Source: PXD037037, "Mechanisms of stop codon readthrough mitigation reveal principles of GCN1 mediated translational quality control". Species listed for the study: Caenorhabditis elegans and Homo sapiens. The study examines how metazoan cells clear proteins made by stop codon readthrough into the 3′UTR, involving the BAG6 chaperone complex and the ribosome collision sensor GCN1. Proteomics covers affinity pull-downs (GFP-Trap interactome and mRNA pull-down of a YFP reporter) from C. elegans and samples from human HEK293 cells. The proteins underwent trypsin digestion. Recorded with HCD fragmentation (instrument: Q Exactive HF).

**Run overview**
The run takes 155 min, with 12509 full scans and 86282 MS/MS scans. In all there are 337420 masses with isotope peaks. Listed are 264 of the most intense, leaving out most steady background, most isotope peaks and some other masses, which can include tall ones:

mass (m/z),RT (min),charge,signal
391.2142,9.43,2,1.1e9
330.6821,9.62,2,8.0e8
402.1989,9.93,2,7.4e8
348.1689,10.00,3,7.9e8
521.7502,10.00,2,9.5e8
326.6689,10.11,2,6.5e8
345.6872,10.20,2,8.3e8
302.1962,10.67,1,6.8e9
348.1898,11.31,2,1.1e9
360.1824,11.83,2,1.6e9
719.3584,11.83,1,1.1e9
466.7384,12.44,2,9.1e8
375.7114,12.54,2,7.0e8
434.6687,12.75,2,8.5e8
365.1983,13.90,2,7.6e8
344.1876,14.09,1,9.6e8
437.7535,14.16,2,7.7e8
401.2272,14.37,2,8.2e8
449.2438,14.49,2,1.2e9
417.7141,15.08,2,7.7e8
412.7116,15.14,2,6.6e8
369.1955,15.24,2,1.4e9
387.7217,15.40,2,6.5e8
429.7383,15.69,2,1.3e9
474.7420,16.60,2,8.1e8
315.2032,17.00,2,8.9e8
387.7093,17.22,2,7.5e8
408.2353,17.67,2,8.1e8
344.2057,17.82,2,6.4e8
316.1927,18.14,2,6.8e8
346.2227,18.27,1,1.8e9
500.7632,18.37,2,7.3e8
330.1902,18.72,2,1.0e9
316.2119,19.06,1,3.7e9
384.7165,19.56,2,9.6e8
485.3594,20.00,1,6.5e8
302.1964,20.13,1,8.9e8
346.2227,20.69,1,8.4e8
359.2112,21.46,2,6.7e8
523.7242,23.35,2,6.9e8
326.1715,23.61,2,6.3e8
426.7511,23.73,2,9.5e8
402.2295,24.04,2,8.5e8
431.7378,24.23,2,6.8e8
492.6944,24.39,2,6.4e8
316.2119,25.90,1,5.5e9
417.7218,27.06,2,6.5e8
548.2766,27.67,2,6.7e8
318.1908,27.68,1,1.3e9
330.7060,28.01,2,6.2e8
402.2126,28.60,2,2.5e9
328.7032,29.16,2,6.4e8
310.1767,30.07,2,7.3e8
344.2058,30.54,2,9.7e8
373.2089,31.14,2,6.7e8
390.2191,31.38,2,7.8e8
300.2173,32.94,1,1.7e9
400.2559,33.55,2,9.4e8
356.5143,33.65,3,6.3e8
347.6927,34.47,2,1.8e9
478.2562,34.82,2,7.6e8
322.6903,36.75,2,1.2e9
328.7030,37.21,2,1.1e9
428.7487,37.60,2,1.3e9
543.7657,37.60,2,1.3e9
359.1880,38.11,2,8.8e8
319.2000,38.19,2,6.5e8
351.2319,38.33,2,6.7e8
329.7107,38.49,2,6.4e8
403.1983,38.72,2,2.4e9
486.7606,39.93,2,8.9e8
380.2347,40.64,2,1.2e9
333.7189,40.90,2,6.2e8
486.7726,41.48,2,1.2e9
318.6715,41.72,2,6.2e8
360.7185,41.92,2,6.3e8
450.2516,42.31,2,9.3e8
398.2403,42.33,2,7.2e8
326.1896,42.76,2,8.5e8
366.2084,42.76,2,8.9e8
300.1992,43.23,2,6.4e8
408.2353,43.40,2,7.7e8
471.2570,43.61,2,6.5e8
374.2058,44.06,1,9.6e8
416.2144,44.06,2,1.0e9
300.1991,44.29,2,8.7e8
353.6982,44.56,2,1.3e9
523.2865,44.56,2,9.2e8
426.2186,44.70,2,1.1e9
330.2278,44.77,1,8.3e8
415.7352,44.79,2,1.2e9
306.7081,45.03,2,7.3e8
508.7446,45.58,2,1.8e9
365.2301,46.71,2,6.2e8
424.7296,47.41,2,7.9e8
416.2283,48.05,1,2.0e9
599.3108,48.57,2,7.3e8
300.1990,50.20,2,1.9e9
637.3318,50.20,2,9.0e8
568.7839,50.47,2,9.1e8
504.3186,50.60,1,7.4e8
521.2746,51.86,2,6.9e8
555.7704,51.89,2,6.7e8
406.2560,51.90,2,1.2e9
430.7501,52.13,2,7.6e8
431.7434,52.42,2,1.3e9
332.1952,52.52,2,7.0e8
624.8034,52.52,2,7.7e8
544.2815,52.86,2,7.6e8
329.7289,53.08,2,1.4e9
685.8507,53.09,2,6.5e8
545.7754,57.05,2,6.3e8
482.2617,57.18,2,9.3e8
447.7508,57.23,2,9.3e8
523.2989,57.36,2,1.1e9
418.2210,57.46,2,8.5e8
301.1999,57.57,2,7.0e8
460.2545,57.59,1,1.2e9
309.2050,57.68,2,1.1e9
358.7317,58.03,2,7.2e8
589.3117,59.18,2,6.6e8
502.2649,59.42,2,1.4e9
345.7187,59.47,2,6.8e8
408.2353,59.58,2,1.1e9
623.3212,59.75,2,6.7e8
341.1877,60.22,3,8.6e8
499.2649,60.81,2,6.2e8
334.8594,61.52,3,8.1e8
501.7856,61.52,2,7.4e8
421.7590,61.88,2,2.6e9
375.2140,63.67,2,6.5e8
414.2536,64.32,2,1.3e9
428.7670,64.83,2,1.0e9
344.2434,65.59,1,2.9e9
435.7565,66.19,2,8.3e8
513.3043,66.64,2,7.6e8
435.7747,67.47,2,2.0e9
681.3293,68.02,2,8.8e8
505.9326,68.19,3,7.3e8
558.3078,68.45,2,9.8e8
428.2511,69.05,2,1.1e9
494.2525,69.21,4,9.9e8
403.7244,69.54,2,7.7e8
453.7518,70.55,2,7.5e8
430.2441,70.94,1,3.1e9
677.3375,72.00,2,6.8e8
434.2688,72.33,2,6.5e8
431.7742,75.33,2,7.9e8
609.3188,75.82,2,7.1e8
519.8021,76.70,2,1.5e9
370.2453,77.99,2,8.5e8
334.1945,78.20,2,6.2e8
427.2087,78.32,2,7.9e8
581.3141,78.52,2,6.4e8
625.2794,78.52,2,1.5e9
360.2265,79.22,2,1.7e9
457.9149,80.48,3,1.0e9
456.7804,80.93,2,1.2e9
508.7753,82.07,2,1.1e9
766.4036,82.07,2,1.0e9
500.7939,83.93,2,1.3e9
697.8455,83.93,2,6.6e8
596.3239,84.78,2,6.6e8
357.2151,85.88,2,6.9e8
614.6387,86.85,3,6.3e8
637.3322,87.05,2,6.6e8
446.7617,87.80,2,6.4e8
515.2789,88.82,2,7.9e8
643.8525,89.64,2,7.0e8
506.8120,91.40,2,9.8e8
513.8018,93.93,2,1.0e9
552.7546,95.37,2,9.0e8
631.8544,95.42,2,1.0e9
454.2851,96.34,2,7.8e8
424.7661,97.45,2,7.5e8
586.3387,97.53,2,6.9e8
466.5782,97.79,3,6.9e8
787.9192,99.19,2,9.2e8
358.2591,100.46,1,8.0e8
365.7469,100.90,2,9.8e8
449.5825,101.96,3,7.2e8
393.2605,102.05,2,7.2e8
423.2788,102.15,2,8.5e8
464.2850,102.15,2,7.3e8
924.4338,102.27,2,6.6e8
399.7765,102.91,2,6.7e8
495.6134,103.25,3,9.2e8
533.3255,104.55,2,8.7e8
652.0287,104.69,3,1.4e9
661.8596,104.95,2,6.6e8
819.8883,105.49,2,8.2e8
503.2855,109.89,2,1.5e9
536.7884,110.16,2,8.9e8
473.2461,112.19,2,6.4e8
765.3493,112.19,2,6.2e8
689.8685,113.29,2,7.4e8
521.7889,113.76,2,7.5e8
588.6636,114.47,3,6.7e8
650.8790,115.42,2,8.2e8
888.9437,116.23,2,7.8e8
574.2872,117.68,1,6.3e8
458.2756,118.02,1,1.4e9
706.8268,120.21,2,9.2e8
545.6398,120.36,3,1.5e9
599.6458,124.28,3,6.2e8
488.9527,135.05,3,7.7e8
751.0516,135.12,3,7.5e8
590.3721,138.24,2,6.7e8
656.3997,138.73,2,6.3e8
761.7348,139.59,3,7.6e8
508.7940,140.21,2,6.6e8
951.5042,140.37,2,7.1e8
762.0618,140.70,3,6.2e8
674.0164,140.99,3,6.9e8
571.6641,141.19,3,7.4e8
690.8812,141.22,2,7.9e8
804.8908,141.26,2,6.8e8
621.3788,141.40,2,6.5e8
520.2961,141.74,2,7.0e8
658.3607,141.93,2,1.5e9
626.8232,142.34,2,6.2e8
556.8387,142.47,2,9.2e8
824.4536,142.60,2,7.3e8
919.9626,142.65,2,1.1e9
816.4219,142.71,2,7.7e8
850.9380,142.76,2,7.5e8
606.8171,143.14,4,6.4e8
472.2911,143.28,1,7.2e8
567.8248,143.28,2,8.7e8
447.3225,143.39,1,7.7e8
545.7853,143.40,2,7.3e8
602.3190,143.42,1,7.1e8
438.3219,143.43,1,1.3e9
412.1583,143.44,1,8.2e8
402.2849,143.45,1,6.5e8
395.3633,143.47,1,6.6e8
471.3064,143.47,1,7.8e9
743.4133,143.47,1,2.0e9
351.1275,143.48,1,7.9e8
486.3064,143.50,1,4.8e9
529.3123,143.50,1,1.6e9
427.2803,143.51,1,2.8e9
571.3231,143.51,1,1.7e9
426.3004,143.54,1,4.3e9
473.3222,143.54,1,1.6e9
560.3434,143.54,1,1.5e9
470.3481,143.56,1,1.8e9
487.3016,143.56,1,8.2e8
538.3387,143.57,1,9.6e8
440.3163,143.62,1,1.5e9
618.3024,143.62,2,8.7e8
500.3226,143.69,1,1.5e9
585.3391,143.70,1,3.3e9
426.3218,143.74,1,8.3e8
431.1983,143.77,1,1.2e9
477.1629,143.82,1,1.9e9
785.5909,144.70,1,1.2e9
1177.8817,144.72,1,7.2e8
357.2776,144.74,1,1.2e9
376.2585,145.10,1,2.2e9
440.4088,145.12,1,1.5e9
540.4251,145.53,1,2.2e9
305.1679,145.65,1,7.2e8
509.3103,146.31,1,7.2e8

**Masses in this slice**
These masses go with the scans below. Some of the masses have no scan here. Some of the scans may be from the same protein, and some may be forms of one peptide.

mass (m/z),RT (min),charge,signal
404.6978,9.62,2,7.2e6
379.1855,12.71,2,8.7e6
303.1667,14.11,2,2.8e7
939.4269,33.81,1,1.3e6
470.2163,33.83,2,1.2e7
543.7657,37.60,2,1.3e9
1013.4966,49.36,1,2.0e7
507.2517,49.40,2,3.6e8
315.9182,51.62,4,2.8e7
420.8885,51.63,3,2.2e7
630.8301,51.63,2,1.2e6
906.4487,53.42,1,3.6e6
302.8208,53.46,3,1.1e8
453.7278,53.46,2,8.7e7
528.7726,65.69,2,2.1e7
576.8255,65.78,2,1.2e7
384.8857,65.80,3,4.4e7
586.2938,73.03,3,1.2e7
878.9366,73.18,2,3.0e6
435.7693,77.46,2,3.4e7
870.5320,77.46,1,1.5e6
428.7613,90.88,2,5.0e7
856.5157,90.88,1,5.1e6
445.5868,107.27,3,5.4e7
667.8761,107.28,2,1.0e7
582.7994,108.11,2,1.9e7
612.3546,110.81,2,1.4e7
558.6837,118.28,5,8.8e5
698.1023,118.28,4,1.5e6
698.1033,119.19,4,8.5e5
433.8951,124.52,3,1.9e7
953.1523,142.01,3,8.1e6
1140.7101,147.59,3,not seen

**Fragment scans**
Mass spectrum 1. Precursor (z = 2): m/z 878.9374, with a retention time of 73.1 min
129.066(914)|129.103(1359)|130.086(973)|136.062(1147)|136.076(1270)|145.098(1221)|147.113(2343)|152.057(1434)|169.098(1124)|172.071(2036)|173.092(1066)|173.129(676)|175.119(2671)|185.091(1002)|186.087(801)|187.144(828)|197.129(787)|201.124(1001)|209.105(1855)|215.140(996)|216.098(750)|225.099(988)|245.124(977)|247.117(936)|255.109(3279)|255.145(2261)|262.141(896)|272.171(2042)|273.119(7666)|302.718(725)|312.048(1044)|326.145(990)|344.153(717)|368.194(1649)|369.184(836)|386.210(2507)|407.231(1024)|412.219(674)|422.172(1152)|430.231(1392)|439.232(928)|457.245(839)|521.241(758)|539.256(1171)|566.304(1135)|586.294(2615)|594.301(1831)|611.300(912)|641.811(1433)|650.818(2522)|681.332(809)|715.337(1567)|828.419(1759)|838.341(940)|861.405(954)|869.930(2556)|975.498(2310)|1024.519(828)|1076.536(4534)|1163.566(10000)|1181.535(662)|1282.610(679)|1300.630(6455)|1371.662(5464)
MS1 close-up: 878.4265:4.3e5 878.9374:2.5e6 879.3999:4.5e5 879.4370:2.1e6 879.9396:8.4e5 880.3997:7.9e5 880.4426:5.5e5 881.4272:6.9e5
Suggested sequence: GNTIAHSTFLEAENPR, 0.99
Source protein: Uncharacterized protein F09G8.7 (F09G8.7, P34392)
Fragment ions: b2 at 172.071; y1 at 175.119; int. TI-CO at 187.144; int. TI-H2O at 197.129; int. AH at 209.105; int. TI at 215.140; int. NT at 216.098; int. HS at 225.099; a3 at 245.124; b3-H2O at 255.109; y2-NH3 at 255.145; y2 at 272.171; b3 at 273.119; int. HST at 326.145; b4-H2O at 368.194; b5-H2O at 439.232; b5 at 457.245; a6 at 566.304; y5 at 586.294; b6 at 594.301; y11-H2O²⁺ at 641.811; y11²⁺ at 650.818; b7 at 681.332; y6 at 715.337; y7 at 828.419; precursor-H2O²⁺ at 869.930; y8 at 975.498; b10-H2O at 1024.519; y9 at 1076.536; y10 at 1163.566; y11-H2O at 1282.610; y11 at 1300.630; b13 at 1371.662

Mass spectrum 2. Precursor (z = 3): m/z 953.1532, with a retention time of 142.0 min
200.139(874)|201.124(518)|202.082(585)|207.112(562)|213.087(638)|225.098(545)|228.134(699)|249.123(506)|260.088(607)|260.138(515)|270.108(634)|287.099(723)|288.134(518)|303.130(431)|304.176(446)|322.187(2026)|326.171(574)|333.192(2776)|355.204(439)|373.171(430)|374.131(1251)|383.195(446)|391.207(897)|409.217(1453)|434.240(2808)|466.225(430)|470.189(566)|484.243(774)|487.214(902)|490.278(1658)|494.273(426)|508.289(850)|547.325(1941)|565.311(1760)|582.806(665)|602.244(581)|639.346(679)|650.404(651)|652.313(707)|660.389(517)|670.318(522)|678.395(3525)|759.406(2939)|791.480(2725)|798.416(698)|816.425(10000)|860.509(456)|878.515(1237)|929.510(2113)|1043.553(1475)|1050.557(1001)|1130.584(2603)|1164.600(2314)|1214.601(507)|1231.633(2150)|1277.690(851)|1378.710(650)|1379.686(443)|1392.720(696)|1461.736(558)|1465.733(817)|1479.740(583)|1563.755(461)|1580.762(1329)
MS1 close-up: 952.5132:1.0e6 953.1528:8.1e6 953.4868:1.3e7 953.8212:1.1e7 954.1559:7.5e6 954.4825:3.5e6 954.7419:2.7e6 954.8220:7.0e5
Suggested sequence: ALHSVGLLSGDNIDSFTSNIGPDLTWK, 0.99
Source protein: Saccharopine dehydrogenase (aass-1, U4PFH6)
Fragment ions: int. NI-CO at 200.139; int. LS at 201.124; int. SN at 202.082; int. PD at 213.087; int. HS at 225.098; int. NI at 228.134; int. FT at 249.123; int. SGD at 260.088; int. TW-CO at 260.138; int. GPD at 270.108; int. GDN at 287.099; int. TW at 288.134; int. TSN at 303.130; b3-H2O at 304.176; b3 at 322.187; int. PDL at 326.171; y2 at 333.192; int. LSGD at 373.171; int. SGDN at 374.131; int. IGPD at 383.195; b4-H2O at 391.207; b4 at 409.217; y3 at 434.240; b5-H2O at 490.278; b5 at 508.289; y4 at 547.325; b6 at 565.311; b12²⁺ at 582.806; b13²⁺ at 639.346; a7 at 650.404; b7-H2O at 660.389; b7 at 678.395; y6 at 759.406; b8 at 791.480; y7-H2O at 798.416; y7 at 816.425; b9-H2O at 860.509; b9 at 878.515; y8 at 929.510; y9 at 1043.553; b11 at 1050.557; y10 at 1130.584; b12 at 1164.600; y11-NH3 at 1214.601; y11 at 1231.633; b13 at 1277.690; y12 at 1378.710; b14 at 1392.720; b15-H2O at 1461.736; y13 at 1465.733; b15 at 1479.740; y14 at 1580.762

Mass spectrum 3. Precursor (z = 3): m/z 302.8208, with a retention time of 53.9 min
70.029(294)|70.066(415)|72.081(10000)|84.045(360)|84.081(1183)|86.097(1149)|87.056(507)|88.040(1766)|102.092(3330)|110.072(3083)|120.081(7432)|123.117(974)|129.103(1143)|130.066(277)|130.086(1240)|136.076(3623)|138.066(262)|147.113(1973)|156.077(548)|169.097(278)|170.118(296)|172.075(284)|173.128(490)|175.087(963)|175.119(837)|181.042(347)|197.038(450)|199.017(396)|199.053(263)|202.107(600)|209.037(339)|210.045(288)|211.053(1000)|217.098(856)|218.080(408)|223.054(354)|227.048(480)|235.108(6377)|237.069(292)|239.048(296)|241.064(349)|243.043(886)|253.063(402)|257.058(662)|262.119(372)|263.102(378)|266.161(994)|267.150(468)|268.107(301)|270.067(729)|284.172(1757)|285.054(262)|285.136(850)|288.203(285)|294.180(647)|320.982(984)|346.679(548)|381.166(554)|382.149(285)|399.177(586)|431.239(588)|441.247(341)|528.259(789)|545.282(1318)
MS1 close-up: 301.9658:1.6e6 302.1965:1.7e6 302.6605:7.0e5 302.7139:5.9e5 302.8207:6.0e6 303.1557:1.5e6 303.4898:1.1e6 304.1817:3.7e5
Suggested sequence: VDFNFHK, 0.99
Source protein: Galectin (lec-5, G5EFI4)
Fragment ions: imm. V at 72.081; imm. K-NH3 at 84.081; imm. N at 87.056; imm. D at 88.040; imm. H at 110.072; imm. F at 120.081; y1-H2O at 129.103; y1-NH3 at 130.086; y1 at 147.113; int. DF-CO at 235.108; int. FN at 262.119; int. DF at 263.102; y2-H2O at 266.161; y2 at 284.172; int. FH at 285.136; y5²⁺ at 346.679; int. NFH at 399.177; y3 at 431.239; y4-NH3 at 528.259; y4 at 545.282

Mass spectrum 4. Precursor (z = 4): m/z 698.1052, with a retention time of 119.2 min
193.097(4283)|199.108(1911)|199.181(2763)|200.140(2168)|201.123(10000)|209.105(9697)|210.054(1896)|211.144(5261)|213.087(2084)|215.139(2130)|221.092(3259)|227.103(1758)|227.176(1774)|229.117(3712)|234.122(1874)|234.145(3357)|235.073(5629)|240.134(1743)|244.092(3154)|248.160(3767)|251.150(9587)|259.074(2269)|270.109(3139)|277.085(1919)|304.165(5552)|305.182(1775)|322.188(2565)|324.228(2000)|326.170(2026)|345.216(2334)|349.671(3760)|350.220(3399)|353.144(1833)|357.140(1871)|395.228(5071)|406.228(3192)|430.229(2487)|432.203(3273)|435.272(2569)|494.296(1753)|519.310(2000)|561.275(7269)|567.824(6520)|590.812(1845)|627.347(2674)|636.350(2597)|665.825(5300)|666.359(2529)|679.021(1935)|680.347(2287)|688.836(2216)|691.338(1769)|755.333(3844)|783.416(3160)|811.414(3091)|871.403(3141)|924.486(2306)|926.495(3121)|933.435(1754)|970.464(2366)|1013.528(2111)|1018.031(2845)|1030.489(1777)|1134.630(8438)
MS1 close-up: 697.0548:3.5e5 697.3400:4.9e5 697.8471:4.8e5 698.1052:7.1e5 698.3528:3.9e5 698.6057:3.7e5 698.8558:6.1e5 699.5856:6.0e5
Suggested sequence: IHVEM[Oxidation]EPGDTVFFHPILIHGSGANR, 0.90
Source protein: Probable phytanoyl-CoA dioxygenase (ZK550.6, O62515)
Fragment ions: b4²⁺ at 240.134; b2 at 251.150; int. PGD at 270.109; int. PIL at 324.228; y7²⁺ at 349.671; b3 at 350.220; int. FFH at 432.203; y6 at 561.275; y11²⁺ at 567.824; y12-H2O²⁺ at 627.347; y12²⁺ at 636.350; y19³⁺ at 679.021; b6-CH4SO at 691.338; b6 at 755.333; y14²⁺ at 783.416; y8 at 811.414; y9 at 924.486; b16²⁺ at 933.435; y19²⁺ at 1018.031; y11 at 1134.630

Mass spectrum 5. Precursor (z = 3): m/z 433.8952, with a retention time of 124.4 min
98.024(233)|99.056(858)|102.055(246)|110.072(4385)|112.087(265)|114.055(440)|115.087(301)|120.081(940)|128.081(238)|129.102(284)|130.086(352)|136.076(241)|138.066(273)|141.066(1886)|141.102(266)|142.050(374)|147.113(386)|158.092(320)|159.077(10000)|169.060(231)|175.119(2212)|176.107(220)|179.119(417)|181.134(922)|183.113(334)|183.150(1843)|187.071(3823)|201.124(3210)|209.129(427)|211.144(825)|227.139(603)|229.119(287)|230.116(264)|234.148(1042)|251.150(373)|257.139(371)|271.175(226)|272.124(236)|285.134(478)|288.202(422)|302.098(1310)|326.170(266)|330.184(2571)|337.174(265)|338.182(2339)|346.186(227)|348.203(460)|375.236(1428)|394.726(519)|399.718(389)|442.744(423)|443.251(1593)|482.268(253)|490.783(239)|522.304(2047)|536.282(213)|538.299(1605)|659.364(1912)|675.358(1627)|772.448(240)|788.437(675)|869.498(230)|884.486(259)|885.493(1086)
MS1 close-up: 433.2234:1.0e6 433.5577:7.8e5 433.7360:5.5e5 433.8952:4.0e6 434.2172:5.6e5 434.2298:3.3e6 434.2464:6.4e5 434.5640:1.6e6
Suggested sequence: DADLPLH[Oxidation]FSIR, 0.65; else DADLP[Oxidation]LHFSIR, 0.05; else something unlisted, 0.30
Source protein: Galectin (lec-5, G5EFI4), if the peptide is right
Fragment ions (best match): imm. H at 110.072; imm. R-NH3 at 112.087; imm. F at 120.081; y1-NH3 at 158.092; a2 at 159.077; b2-H2O at 169.060; y1 at 175.119; y3-H2O²⁺ at 179.119; int. SI-H2O at 183.113; int. LP-CO at 183.150; b2 at 187.071; int. SI at 201.124; int. LP at 211.144; int. DL at 229.119; y2-NH3 at 271.175; y2 at 288.202; b3 at 302.098; int. DLP at 326.170; y5²⁺ at 338.182; y3 at 375.236; y6²⁺ at 394.726; y7²⁺ at 443.251; y8-H2O²⁺ at 490.783; y4 at 522.304; y5 at 675.358; y6 at 788.437; y7 at 885.493

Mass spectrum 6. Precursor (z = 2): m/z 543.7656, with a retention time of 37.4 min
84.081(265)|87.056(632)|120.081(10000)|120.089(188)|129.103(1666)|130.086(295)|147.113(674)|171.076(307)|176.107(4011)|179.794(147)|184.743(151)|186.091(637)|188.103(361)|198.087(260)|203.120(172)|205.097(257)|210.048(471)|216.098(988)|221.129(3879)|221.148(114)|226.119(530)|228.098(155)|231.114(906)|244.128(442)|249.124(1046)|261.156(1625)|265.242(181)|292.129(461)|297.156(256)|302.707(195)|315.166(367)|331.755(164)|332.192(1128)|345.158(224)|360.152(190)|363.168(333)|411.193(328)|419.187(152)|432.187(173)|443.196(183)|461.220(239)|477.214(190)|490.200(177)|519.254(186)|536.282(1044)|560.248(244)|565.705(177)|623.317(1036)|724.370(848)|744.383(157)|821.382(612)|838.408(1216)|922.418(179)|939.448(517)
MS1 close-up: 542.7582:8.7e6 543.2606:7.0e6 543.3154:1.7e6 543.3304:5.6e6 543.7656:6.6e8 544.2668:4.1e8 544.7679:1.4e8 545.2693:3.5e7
Suggested sequence: not identified

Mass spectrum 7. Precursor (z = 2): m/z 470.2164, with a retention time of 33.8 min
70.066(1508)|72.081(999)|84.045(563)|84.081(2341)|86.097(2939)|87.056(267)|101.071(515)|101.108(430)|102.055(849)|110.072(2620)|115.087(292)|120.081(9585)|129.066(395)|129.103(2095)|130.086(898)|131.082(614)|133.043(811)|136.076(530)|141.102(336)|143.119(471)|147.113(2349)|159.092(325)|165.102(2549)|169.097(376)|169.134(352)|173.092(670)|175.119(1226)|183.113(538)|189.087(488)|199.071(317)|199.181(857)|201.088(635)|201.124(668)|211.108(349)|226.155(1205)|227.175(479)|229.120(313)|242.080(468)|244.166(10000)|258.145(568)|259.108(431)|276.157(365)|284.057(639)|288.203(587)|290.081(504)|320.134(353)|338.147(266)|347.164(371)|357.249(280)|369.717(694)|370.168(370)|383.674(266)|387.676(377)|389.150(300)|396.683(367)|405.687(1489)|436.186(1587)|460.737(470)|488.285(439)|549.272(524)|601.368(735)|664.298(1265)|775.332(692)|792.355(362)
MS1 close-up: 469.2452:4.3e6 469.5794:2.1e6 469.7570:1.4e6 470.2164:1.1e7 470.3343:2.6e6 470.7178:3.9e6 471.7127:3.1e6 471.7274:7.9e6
Suggested sequence: FQDIC[Carbamidomethyl]EK, 0.99
Source protein: Probable phytanoyl-CoA dioxygenase (ZK550.6, O62515)
Fragment ions: imm. E-H2O at 84.045; imm. K-NH3 at 84.081; imm. L/I at 86.097; imm. Q at 101.071; imm. K at 101.108; imm. E at 102.055; imm. F at 120.081; y1-H2O at 129.103; y1-NH3 at 130.086; imm. C(cam) at 133.043; y1 at 147.113; y2-H2O at 258.145; b2-NH3 at 259.108; y2 at 276.157; y6-H2O²⁺ at 387.676; int. DIC[Carbamidomethyl] at 389.150; y6²⁺ at 396.683; y3 at 436.186; y4 at 549.272; y5 at 664.298; y6-NH3 at 775.332; y6 at 792.355

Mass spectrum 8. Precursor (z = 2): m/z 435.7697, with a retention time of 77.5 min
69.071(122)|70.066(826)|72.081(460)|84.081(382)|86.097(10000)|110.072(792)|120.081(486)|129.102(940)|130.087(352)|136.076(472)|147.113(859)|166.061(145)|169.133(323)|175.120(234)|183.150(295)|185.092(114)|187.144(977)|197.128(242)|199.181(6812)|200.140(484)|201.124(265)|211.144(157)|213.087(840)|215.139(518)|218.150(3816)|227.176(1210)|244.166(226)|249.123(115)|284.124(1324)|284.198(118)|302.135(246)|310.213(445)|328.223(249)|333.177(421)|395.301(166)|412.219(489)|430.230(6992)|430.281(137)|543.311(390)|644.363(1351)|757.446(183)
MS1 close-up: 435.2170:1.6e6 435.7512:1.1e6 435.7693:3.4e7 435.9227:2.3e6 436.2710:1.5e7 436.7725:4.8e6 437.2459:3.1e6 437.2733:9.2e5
Suggested sequence: LITIPDAK, 0.99
Source protein: Saccharopine dehydrogenase (aass-1, U4PFH6)
Fragment ions: imm. P at 70.066; imm. K-NH3 at 84.081; imm. L/I at 86.097; y1-H2O at 129.102; y1-NH3 at 130.087; y1 at 147.113; int. IP-CO at 183.150; int. PD-CO at 185.092; int. IT-CO at 187.144; int. IT-H2O at 197.128; a2 at 199.181; y2-H2O at 200.140; y2-NH3 at 201.124; int. IP at 211.144; int. PD at 213.087; int. IT at 215.139; y2 at 218.150; b2 at 227.176; int. PDA at 284.124; b3-H2O at 310.213; b3 at 328.223; y3 at 333.177; y4-H2O at 412.219; y4 at 430.230; y5 at 543.311; y6 at 644.363; y7 at 757.446

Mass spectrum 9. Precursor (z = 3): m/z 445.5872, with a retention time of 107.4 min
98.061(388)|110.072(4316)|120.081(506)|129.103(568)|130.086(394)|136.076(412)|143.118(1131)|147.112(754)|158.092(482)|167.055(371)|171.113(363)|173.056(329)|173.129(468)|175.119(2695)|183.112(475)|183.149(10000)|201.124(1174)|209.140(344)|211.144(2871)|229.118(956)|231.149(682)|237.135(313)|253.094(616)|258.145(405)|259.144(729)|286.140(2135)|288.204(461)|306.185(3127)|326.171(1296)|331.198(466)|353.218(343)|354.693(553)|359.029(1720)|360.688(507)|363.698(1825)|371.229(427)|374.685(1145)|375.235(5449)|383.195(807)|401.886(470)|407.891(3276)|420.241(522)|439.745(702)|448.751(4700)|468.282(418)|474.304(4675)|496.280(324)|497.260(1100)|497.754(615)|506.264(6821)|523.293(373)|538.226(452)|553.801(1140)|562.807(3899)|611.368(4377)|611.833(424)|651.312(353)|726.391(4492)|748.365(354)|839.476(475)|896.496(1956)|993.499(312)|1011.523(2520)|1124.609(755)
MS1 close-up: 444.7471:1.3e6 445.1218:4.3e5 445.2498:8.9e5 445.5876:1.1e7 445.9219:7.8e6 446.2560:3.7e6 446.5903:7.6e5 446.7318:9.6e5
Suggested sequence: LPLDGIDHVSIR, 0.99
Source protein: Galectin (lec-5, G5EFI4)
Fragment ions: imm. H at 110.072; int. GI-CO at 143.118; y1-NH3 at 158.092; int. GI at 171.113; int. DG at 173.056; int. SI-CO at 173.129; y1 at 175.119; int. SI-H2O at 183.112; a2 at 183.149; int. SI at 201.124; int. HV-CO at 209.140; b2 at 211.144; int. LD at 229.118; int. HV at 237.135; int. DH at 253.094; int. LDG at 286.140; y2 at 288.204; y5²⁺ at 306.185; int. PLD at 326.171; y6-H2O²⁺ at 354.693; y6²⁺ at 363.698; y3 at 375.235; int. PLDG at 383.195; y11³⁺ at 407.891; y7²⁺ at 420.241; y8-H2O²⁺ at 439.745; y8²⁺ at 448.751; a5 at 468.282; y4 at 474.304; b5 at 496.280; y9-H2O²⁺ at 497.260; y9-NH3²⁺ at 497.754; y9²⁺ at 506.264; y10-H2O²⁺ at 553.801; y10²⁺ at 562.807; y5 at 611.368; y6 at 726.391; y7 at 839.476; y8 at 896.496; y9 at 1011.523; y10 at 1124.609

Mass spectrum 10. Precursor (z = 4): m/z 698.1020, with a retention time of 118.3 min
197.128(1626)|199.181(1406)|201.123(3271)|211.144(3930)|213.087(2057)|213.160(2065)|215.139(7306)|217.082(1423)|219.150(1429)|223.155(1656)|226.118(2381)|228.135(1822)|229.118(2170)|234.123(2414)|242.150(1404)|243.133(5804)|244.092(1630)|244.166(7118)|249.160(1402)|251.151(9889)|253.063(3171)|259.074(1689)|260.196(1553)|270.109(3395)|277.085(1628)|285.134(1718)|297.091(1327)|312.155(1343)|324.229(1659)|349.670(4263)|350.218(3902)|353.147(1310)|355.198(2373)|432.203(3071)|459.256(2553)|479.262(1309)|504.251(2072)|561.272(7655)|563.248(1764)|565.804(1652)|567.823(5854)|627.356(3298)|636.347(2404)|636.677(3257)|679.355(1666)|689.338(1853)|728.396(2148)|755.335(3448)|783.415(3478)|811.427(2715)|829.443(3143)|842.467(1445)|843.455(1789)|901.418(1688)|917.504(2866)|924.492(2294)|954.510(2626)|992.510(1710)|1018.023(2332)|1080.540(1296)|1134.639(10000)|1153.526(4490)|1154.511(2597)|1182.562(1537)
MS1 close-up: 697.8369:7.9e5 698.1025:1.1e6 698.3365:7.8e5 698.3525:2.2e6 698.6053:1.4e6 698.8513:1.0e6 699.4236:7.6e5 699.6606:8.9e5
The same precursor as scan 4. Shared peaks include scan 4's y7²⁺, y8, y9, y11, y11²⁺, y12²⁺, y14²⁺ and y19²⁺.
Suggested sequence: IHVEM[Oxidation]EPGDTVFFHPILIHGSGANR, 0.99
Source protein: Probable phytanoyl-CoA dioxygenase (ZK550.6, O62515)
Fragment ions: a2 at 223.155; b2 at 251.151; int. PGD at 270.109; int. PIL at 324.229; y7²⁺ at 349.670; b3 at 350.218; int. FFH at 432.203; b4 at 479.262; y5 at 504.251; y6 at 561.272; b10²⁺ at 563.248; y11²⁺ at 567.823; y12-H2O²⁺ at 627.356; y12²⁺ at 636.347; b6 at 755.335; y14²⁺ at 783.415; y8 at 811.427; y9 at 924.492; y19²⁺ at 1018.023; y11 at 1134.639

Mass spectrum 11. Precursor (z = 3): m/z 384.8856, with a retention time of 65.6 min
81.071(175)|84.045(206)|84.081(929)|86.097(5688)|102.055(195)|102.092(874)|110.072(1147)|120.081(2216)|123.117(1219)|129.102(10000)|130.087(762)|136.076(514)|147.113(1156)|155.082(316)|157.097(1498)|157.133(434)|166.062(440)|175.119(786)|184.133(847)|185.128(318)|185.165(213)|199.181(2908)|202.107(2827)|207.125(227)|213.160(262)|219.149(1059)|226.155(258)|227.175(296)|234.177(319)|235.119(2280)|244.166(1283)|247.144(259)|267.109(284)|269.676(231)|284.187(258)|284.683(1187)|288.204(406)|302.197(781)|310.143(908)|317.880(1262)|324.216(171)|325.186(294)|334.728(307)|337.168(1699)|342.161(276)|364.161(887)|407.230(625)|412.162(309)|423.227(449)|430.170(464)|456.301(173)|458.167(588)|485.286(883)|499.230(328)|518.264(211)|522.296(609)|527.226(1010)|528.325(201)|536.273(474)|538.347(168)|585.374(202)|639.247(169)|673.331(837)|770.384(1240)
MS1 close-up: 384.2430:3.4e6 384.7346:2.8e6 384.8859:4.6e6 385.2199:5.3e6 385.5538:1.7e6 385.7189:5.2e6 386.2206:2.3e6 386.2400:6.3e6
Suggested sequence: GVLLPHEYPK, 0.99
Source protein: Probable phytanoyl-CoA dioxygenase (ZK550.6, O62515)
Fragment ions: imm. E-H2O at 84.045; imm. K-NH3 at 84.081; imm. L/I at 86.097; imm. E at 102.055; imm. H at 110.072; a2 at 129.102; y1-NH3 at 130.087; imm. Y at 136.076; y1 at 147.113; b2 at 157.097; int. VL-CO at 185.165; int. LL-CO at 199.181; int. PH-CO at 207.125; int. VL at 213.160; y2-H2O at 226.155; int. LL at 227.175; int. PH at 235.119; y2 at 244.166; int. HE at 267.109; y5²⁺ at 337.168; int. PHE at 364.161; y3 at 407.230; int. HEY-H2O at 412.162; int. HEY at 430.170; y4-H2O at 518.264; int. PHEY at 527.226; y4 at 536.273; y5 at 673.331; y6 at 770.384

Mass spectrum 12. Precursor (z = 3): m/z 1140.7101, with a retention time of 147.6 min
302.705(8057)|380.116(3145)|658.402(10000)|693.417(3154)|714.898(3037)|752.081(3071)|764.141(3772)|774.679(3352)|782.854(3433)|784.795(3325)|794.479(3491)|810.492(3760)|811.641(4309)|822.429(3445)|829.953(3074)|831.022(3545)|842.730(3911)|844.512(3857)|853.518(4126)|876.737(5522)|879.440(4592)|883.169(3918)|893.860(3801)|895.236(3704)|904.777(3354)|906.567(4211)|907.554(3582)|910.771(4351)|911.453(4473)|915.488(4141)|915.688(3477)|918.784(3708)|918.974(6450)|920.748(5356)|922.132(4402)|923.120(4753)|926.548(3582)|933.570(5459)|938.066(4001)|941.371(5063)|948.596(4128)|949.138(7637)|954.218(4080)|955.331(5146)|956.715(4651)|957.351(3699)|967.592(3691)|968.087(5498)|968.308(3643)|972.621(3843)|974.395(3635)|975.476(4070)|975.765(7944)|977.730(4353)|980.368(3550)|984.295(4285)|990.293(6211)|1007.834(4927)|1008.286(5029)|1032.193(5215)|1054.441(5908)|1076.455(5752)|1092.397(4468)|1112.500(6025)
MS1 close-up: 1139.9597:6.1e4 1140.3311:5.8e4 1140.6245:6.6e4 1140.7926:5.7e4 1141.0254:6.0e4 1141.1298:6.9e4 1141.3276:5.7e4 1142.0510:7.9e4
Suggested sequence: unassigned

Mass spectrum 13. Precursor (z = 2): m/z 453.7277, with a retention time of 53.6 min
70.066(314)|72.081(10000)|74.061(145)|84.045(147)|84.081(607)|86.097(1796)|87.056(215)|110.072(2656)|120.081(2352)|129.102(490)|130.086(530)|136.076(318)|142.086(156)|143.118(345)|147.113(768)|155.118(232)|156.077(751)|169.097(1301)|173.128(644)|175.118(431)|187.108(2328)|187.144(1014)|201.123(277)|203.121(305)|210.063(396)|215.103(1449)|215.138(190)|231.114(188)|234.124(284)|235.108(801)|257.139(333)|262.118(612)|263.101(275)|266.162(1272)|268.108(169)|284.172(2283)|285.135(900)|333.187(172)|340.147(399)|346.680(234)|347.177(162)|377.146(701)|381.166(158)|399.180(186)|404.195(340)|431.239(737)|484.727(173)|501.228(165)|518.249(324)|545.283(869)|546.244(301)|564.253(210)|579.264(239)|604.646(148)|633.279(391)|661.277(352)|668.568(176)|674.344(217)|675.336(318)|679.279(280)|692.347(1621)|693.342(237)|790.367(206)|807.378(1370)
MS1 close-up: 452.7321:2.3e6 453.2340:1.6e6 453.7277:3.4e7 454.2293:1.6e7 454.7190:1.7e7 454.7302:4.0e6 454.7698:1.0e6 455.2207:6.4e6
Same neutral mass as scan 3, in a different charge state and at about the same time. Recurring here: scan 3's y1, y2, y3, y4 and y5²⁺.
Suggested sequence: VDFNFHK, 0.99
Source protein: Galectin (lec-5, G5EFI4)
Fragment ions: imm. V at 72.081; imm. K-NH3 at 84.081; imm. N at 87.056; imm. H at 110.072; imm. F at 120.081; y1-H2O at 129.102; y1-NH3 at 130.086; y1 at 147.113; a2 at 187.108; b2 at 215.103; int. FN-CO at 234.124; int. DF-CO at 235.108; int. FH-CO at 257.139; int. FN at 262.118; int. DF at 263.101; y2-H2O at 266.162; y2 at 284.172; int. FH at 285.135; y5²⁺ at 346.680; int. DFN at 377.146; int. NFH at 399.180; y6²⁺ at 404.195; y3 at 431.239; y4 at 545.283; int. FNFH at 546.244; y5 at 692.347; y6 at 807.378

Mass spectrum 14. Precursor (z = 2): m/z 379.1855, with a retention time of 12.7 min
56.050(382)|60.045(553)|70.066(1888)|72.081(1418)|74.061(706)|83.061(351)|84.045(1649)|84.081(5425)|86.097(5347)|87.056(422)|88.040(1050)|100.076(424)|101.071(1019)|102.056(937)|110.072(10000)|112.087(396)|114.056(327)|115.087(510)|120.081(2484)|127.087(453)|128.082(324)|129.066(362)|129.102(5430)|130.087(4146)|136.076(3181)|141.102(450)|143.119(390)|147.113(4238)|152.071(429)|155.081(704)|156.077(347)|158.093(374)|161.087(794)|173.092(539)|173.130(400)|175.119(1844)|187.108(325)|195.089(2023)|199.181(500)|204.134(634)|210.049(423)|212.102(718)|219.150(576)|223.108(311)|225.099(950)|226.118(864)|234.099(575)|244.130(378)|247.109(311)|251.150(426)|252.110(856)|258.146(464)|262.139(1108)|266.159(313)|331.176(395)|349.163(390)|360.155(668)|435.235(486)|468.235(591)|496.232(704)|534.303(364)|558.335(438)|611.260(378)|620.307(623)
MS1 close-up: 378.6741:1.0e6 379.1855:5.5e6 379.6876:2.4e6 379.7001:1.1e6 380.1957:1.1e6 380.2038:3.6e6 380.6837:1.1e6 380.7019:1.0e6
Suggested sequence: HGGPFDK, 0.99
Source protein: Saccharopine dehydrogenase (aass-1, U4PFH6)
Fragment ions: imm. P at 70.066; imm. K-NH3 at 84.081; imm. D at 88.040; imm. H at 110.072; imm. F at 120.081; y1-H2O at 129.102; y1-NH3 at 130.087; y1 at 147.113; b2 at 195.089; int. GGP at 212.102; b3-H2O at 234.099; y2-H2O at 244.130; b3 at 252.110; y2 at 262.139; b4 at 349.163; int. PFD at 360.155; a5 at 468.235; b5 at 496.232; b6 at 611.260; y6 at 620.307

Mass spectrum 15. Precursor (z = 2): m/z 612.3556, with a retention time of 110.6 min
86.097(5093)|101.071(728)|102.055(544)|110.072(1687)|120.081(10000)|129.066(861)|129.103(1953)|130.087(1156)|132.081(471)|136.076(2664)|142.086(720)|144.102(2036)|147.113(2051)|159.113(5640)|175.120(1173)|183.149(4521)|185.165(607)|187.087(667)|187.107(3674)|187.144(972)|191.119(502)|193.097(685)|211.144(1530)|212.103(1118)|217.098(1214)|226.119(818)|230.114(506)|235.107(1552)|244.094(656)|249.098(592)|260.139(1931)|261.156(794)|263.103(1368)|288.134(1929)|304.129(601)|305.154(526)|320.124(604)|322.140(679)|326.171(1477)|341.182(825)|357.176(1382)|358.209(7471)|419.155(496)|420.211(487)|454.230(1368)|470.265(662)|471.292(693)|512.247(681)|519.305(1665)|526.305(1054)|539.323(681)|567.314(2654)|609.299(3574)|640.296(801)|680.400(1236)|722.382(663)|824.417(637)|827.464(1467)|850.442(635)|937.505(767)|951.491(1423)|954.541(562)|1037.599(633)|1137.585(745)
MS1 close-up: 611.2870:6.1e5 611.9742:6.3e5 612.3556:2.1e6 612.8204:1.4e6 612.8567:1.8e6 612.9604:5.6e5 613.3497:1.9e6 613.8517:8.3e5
Suggested sequence: SVPIDQLIPNK, 0.99
Source protein: Saccharopine dehydrogenase (aass-1, U4PFH6)
Fragment ions: imm. L/I at 86.097; imm. Q at 101.071; y1-H2O at 129.103; y1-NH3 at 130.087; y1 at 147.113; a2 at 159.113; b2 at 187.107; y2 at 261.156; int. PID at 326.171; y3-NH3 at 341.182; int. IDQ at 357.176; y3 at 358.209; int. PIDQ at 454.230; y4 at 471.292; y9²⁺ at 519.305; int. PIDQL at 567.314; int. PIDQLI at 680.400; y7 at 827.464; y9 at 1037.599
Probably mixed in: TWLAIGYSADK, 2+, precursor 612.82. Ions: b2 at 288.134; y4 at 420.211; y6 at 640.296; y8 at 824.417; y9 at 937.505

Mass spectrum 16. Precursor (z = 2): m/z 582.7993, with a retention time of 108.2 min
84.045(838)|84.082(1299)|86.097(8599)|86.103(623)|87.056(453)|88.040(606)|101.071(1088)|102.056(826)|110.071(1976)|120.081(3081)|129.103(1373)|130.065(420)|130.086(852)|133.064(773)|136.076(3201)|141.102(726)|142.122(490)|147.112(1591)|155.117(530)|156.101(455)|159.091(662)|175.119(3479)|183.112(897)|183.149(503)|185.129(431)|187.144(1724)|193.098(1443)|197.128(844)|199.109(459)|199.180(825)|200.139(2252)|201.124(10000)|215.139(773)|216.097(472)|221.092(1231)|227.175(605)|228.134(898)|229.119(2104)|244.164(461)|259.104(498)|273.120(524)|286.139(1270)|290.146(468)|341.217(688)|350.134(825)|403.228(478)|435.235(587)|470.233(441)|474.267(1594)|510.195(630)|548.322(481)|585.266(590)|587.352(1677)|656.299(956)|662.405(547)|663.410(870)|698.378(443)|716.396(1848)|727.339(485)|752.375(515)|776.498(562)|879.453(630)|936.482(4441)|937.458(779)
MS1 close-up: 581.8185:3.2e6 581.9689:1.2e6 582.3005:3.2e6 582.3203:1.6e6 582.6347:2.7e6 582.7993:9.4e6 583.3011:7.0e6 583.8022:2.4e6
Suggested sequence: DIGYEIALDR, 0.99
Source protein: Saccharopine dehydrogenase (aass-1, U4PFH6)
Fragment ions: imm. E-H2O at 84.045; imm. L/I at 86.097; a1 at 88.040; imm. E at 102.056; imm. Y at 136.076; y1 at 175.119; int. IA at 185.129; int. GY-CO at 193.098; a2 at 201.124; int. GY at 221.092; b2 at 229.119; y2-NH3 at 273.120; b3 at 286.139; y2 at 290.146; int. GYE at 350.134; y3 at 403.228; y4 at 474.267; y5 at 587.352; y6-H2O at 698.378; y6 at 716.396; y7 at 879.453; y8 at 936.482

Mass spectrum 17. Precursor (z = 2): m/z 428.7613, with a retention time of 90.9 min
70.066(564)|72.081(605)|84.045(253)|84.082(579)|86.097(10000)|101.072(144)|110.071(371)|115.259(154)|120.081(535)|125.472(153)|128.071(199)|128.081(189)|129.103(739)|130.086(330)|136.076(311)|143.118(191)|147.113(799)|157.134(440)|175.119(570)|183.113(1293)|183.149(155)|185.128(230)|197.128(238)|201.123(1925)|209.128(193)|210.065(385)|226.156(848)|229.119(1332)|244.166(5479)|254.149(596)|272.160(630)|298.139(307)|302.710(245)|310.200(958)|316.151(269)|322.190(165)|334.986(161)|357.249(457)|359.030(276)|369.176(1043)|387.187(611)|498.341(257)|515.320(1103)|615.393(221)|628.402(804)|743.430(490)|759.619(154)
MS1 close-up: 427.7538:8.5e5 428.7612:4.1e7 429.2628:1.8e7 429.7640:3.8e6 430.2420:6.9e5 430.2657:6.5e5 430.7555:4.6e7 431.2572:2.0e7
Suggested sequence: LDISALPK, 0.98
Source protein: Galectin (lec-5, G5EFI4)
Fragment ions: imm. P at 70.066; imm. K-NH3 at 84.082; imm. L/I at 86.097; y1-H2O at 129.103; y1-NH3 at 130.086; y1 at 147.113; int. AL-CO at 157.134; int. AL at 185.128; a2 at 201.123; y2-H2O at 226.156; b2 at 229.119; y2 at 244.166; int. ISA-H2O at 254.149; int. ISA at 272.160; int. DIS-H2O at 298.139; int. DIS at 316.151; y3 at 357.249; int. DISA at 387.187; y5 at 515.320; y6 at 628.402; y7 at 743.430

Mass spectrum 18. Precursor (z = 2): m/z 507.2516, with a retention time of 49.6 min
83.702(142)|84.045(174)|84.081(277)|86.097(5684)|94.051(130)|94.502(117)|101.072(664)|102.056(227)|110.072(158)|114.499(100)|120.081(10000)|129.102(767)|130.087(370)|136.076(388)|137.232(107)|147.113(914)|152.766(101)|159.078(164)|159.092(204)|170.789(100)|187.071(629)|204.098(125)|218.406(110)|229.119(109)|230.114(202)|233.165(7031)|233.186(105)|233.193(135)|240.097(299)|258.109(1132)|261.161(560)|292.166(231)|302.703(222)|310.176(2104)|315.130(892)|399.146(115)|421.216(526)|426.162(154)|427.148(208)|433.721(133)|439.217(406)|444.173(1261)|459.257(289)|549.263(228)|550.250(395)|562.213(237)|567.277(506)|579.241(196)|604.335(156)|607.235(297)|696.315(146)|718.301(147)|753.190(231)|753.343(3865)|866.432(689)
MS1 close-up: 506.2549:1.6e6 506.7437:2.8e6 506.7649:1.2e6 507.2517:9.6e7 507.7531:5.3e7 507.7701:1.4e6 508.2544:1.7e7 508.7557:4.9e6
Suggested sequence: FIGEQEYK, 0.99
Source protein: Galectin (lec-5, G5EFI4)
Fragment ions: imm. E-H2O at 84.045; imm. K-NH3 at 84.081; imm. L/I at 86.097; imm. Q at 101.072; imm. E at 102.056; imm. F at 120.081; y1-H2O at 129.102; y1-NH3 at 130.087; imm. Y at 136.076; y1 at 147.113; int. GE-CO at 159.078; int. GE at 187.071; int. EQ-CO at 230.114; a2 at 233.165; int. EQ-H2O at 240.097; int. EQ at 258.109; b2 at 261.161; y2-H2O at 292.166; y2 at 310.176; int. GEQ at 315.130; y3-H2O at 421.216; y7²⁺ at 433.721; y3 at 439.217; int. GEQE at 444.173; y4-H2O at 549.263; y4-NH3 at 550.250; y4 at 567.277; y5 at 696.315; y6 at 753.343; y7 at 866.432

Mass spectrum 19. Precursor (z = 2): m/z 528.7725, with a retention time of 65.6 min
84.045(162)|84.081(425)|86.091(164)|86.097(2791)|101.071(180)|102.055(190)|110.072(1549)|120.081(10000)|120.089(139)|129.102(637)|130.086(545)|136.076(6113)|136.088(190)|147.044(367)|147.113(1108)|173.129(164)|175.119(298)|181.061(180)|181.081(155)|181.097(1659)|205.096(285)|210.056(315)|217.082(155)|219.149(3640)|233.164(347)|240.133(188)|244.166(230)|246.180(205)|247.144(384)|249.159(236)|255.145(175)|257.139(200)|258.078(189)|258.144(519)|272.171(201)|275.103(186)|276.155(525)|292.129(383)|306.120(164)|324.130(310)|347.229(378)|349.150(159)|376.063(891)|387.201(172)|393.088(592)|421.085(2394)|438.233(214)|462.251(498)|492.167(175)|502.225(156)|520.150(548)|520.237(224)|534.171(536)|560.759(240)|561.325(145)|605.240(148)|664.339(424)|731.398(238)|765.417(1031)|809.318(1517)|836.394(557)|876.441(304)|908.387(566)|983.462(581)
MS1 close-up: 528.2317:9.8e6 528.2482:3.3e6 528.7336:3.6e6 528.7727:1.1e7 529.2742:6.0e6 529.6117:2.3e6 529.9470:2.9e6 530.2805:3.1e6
Suggested sequence: YQGFVDTVK, 0.99
Source protein: Saccharopine dehydrogenase (aass-1, U4PFH6)
Fragment ions: imm. Q-NH3 at 84.045; imm. K-NH3 at 84.081; imm. Q at 101.071; imm. F at 120.081; y1-H2O at 129.102; y1-NH3 at 130.086; imm. Y at 136.076; y1 at 147.113; int. GF at 205.096; int. DT at 217.082; int. FV-CO at 219.149; y2 at 246.180; int. FV at 247.144; b2-NH3 at 275.103; b2 at 292.129; y3 at 347.229; b3 at 349.150; y8-H2O²⁺ at 438.233; y4 at 462.251; y5 at 561.325; y7 at 765.417; y8-NH3 at 876.441

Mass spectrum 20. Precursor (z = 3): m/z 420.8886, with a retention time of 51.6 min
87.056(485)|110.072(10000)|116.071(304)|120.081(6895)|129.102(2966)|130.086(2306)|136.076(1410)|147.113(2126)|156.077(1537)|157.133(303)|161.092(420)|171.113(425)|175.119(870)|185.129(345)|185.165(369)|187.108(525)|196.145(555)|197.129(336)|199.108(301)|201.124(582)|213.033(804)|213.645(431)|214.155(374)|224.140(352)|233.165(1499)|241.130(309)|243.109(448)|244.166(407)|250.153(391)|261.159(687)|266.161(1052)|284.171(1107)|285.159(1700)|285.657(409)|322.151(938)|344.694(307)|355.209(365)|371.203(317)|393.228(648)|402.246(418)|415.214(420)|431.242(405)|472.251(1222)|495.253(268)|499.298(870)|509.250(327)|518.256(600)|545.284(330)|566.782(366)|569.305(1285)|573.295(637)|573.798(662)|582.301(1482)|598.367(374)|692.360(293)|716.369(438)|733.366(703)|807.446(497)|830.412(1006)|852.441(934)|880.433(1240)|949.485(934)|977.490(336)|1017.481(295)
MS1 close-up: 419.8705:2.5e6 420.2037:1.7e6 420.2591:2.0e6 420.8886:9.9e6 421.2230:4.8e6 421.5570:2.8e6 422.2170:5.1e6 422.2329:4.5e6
Compared with scan 13, this peptide measures about 354.20 Da heavier. Recurring here: scan 13's y1, y2, y3, y4 and y5. Shifted by that mass: that scan's b2 to 569.305 (b5 here).
Suggested sequence: PTRVDFNFHK, 0.99
Source protein: Galectin (lec-5, G5EFI4)
Fragment ions: imm. N at 87.056; imm. H at 110.072; imm. F at 120.081; y1-H2O at 129.102; y1-NH3 at 130.086; y1 at 147.113; a2 at 171.113; b2 at 199.108; y2-H2O at 266.161; y2 at 284.171; b5²⁺ at 285.159; b3 at 355.209; int. RVD at 371.203; precursor-NH3³⁺ at 415.214; y3 at 431.242; int. TRVD at 472.251; y4 at 545.284; b5 at 569.305; y9-H2O²⁺ at 573.295; y9-NH3²⁺ at 573.798; y9²⁺ at 582.301; y5 at 692.360; b6 at 716.369; b7 at 830.412; a8 at 949.485; b8 at 977.490

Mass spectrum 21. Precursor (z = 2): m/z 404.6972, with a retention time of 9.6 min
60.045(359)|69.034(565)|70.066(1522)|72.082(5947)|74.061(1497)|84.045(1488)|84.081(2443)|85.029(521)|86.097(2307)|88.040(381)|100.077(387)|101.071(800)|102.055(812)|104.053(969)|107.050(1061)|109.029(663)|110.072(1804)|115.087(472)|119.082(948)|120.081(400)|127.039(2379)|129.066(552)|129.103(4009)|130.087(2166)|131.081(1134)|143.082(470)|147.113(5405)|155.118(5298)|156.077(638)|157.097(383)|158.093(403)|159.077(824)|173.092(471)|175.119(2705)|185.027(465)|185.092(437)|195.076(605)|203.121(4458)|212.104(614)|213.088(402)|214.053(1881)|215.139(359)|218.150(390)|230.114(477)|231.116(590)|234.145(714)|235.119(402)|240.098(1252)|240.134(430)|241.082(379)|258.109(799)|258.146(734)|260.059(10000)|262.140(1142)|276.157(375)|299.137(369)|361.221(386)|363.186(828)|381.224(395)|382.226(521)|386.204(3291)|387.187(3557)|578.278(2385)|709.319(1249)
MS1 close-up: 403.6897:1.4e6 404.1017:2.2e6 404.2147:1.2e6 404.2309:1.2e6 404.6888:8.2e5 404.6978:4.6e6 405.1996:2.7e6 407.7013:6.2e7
Suggested sequence: VMGGTTDK, 0.99
Source protein: Saccharopine dehydrogenase (aass-1, U4PFH6)
Fragment ions: imm. V at 72.082; imm. T at 74.061; imm. K-NH3 at 84.081; imm. D at 88.040; imm. M at 104.053; y1-H2O at 129.103; y1-NH3 at 130.087; y1 at 147.113; a2 at 203.121; b2 at 231.116; y2 at 262.140; y3 at 363.186; y6 at 578.278; y7 at 709.319

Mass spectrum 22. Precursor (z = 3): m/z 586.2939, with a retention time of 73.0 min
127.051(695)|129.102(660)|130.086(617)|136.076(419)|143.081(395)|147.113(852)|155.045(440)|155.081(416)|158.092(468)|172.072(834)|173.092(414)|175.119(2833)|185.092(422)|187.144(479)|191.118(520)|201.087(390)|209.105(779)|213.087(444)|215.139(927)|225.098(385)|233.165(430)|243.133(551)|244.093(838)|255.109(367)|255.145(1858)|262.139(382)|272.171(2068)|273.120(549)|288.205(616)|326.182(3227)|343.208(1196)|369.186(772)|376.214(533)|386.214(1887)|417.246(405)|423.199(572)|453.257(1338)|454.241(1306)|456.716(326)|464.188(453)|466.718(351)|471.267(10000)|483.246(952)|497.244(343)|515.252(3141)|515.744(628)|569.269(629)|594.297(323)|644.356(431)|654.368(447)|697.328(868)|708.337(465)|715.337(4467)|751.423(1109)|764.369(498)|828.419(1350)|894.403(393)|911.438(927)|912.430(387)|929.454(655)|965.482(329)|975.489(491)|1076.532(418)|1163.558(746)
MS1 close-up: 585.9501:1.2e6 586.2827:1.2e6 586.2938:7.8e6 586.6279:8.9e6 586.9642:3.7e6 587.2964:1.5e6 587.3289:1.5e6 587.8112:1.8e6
Same neutral mass as scan 1, at another charge and at about the same time. The peaks in common include that scan's b6, y1, y2, y6, y7, y8, y9 and y10.
Suggested sequence: GNTIAHSTFLEAENPR, 0.99
Source protein: Uncharacterized protein F09G8.7 (F09G8.7, P34392)
Fragment ions: b2-NH3 at 155.045; y1-NH3 at 158.092; b2 at 172.072; int. EA-CO at 173.092; y1 at 175.119; int. TI-CO at 187.144; int. EA at 201.087; int. AH at 209.105; int. TI at 215.139; int. HS at 225.098; int. LE at 243.133; int. EN at 244.093; b3-H2O at 255.109; y2-NH3 at 255.145; y2 at 272.171; b3 at 273.120; y3-NH3 at 369.186; y3 at 386.214; b9-NH3²⁺ at 456.716; y4-H2O at 497.244; y4 at 515.252; y5-NH3 at 569.269; b6 at 594.297; y6-H2O at 697.328; y6 at 715.337; b8-H2O at 764.369; y7 at 828.419; b9-H2O at 911.438; b9 at 929.454; y8 at 975.489; y9 at 1076.532; y10 at 1163.558

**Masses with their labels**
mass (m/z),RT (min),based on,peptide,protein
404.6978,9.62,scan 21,VMGGTTDK,aass-1
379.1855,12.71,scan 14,HGGPFDK,aass-1
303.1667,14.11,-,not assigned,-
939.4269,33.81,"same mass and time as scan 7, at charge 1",FQDIC[Carbamidomethyl]EK,ZK550.6
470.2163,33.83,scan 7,FQDIC[Carbamidomethyl]EK,ZK550.6
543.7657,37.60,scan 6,not assigned,-
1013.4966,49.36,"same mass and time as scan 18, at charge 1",FIGEQEYK,lec-5
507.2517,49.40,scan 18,FIGEQEYK,lec-5
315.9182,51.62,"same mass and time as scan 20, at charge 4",PTRVDFNFHK,lec-5
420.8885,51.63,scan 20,PTRVDFNFHK,lec-5
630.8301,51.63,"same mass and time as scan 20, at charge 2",PTRVDFNFHK,lec-5
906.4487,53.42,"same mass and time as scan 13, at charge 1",VDFNFHK,lec-5
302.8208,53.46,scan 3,VDFNFHK,lec-5
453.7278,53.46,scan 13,VDFNFHK,lec-5
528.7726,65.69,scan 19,YQGFVDTVK,aass-1
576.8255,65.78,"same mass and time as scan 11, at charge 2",GVLLPHEYPK,ZK550.6
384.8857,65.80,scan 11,GVLLPHEYPK,ZK550.6
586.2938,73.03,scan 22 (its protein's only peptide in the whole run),GNTIAHSTFLEAENPR,F09G8.7 (rests on one peptide)
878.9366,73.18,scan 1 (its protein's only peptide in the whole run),GNTIAHSTFLEAENPR,F09G8.7 (rests on one peptide)
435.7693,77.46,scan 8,LITIPDAK,aass-1
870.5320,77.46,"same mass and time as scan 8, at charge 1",LITIPDAK,aass-1
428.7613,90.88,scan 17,LDISALPK,lec-5
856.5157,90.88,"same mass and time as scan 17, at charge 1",LDISALPK,lec-5
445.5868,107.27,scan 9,LPLDGIDHVSIR,lec-5
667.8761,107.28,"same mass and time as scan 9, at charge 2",LPLDGIDHVSIR,lec-5
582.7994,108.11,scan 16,DIGYEIALDR,aass-1
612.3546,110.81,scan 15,SVPIDQLIPNK,aass-1
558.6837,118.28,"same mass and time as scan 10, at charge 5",IHVEM[Oxidation]EPGDTVFFHPILIHGSGANR,ZK550.6
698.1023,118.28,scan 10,IHVEM[Oxidation]EPGDTVFFHPILIHGSGANR,ZK550.6
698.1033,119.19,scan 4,IHVEM[Oxidation]EPGDTVFFHPILIHGSGANR,ZK550.6
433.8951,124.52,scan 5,DADLPLH[Oxidation]FSIR (uncertain),"lec-5, if the peptide is right"
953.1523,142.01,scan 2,ALHSVGLLSGDNIDSFTSNIGPDLTWK,aass-1
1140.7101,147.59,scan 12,not assigned,-

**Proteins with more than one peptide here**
- Scans 2, 8, 14, 15, 16, 19 and 21: 7 peptides of Saccharopine dehydrogenase (aass-1, U4PFH6). These scans cover residues 100-110, 206-215, 281-287, 325-332, 502-509 and 755-790 of its 952 residues.
- Scans 3, 9, 13, 17, 18 and 20: 5 peptides of Galectin (lec-5, G5EFI4). These scans cover residues 32-39, 66-75, 155-166 and 198-205 of its 314 residues. Scan 5 may belong here too.
- Scans 4, 7, 10 and 11: 3 peptides of Probable phytanoyl-CoA dioxygenase (ZK550.6, O62515). These scans cover residues 48-54, 182-191 and 213-237 of its 312 residues.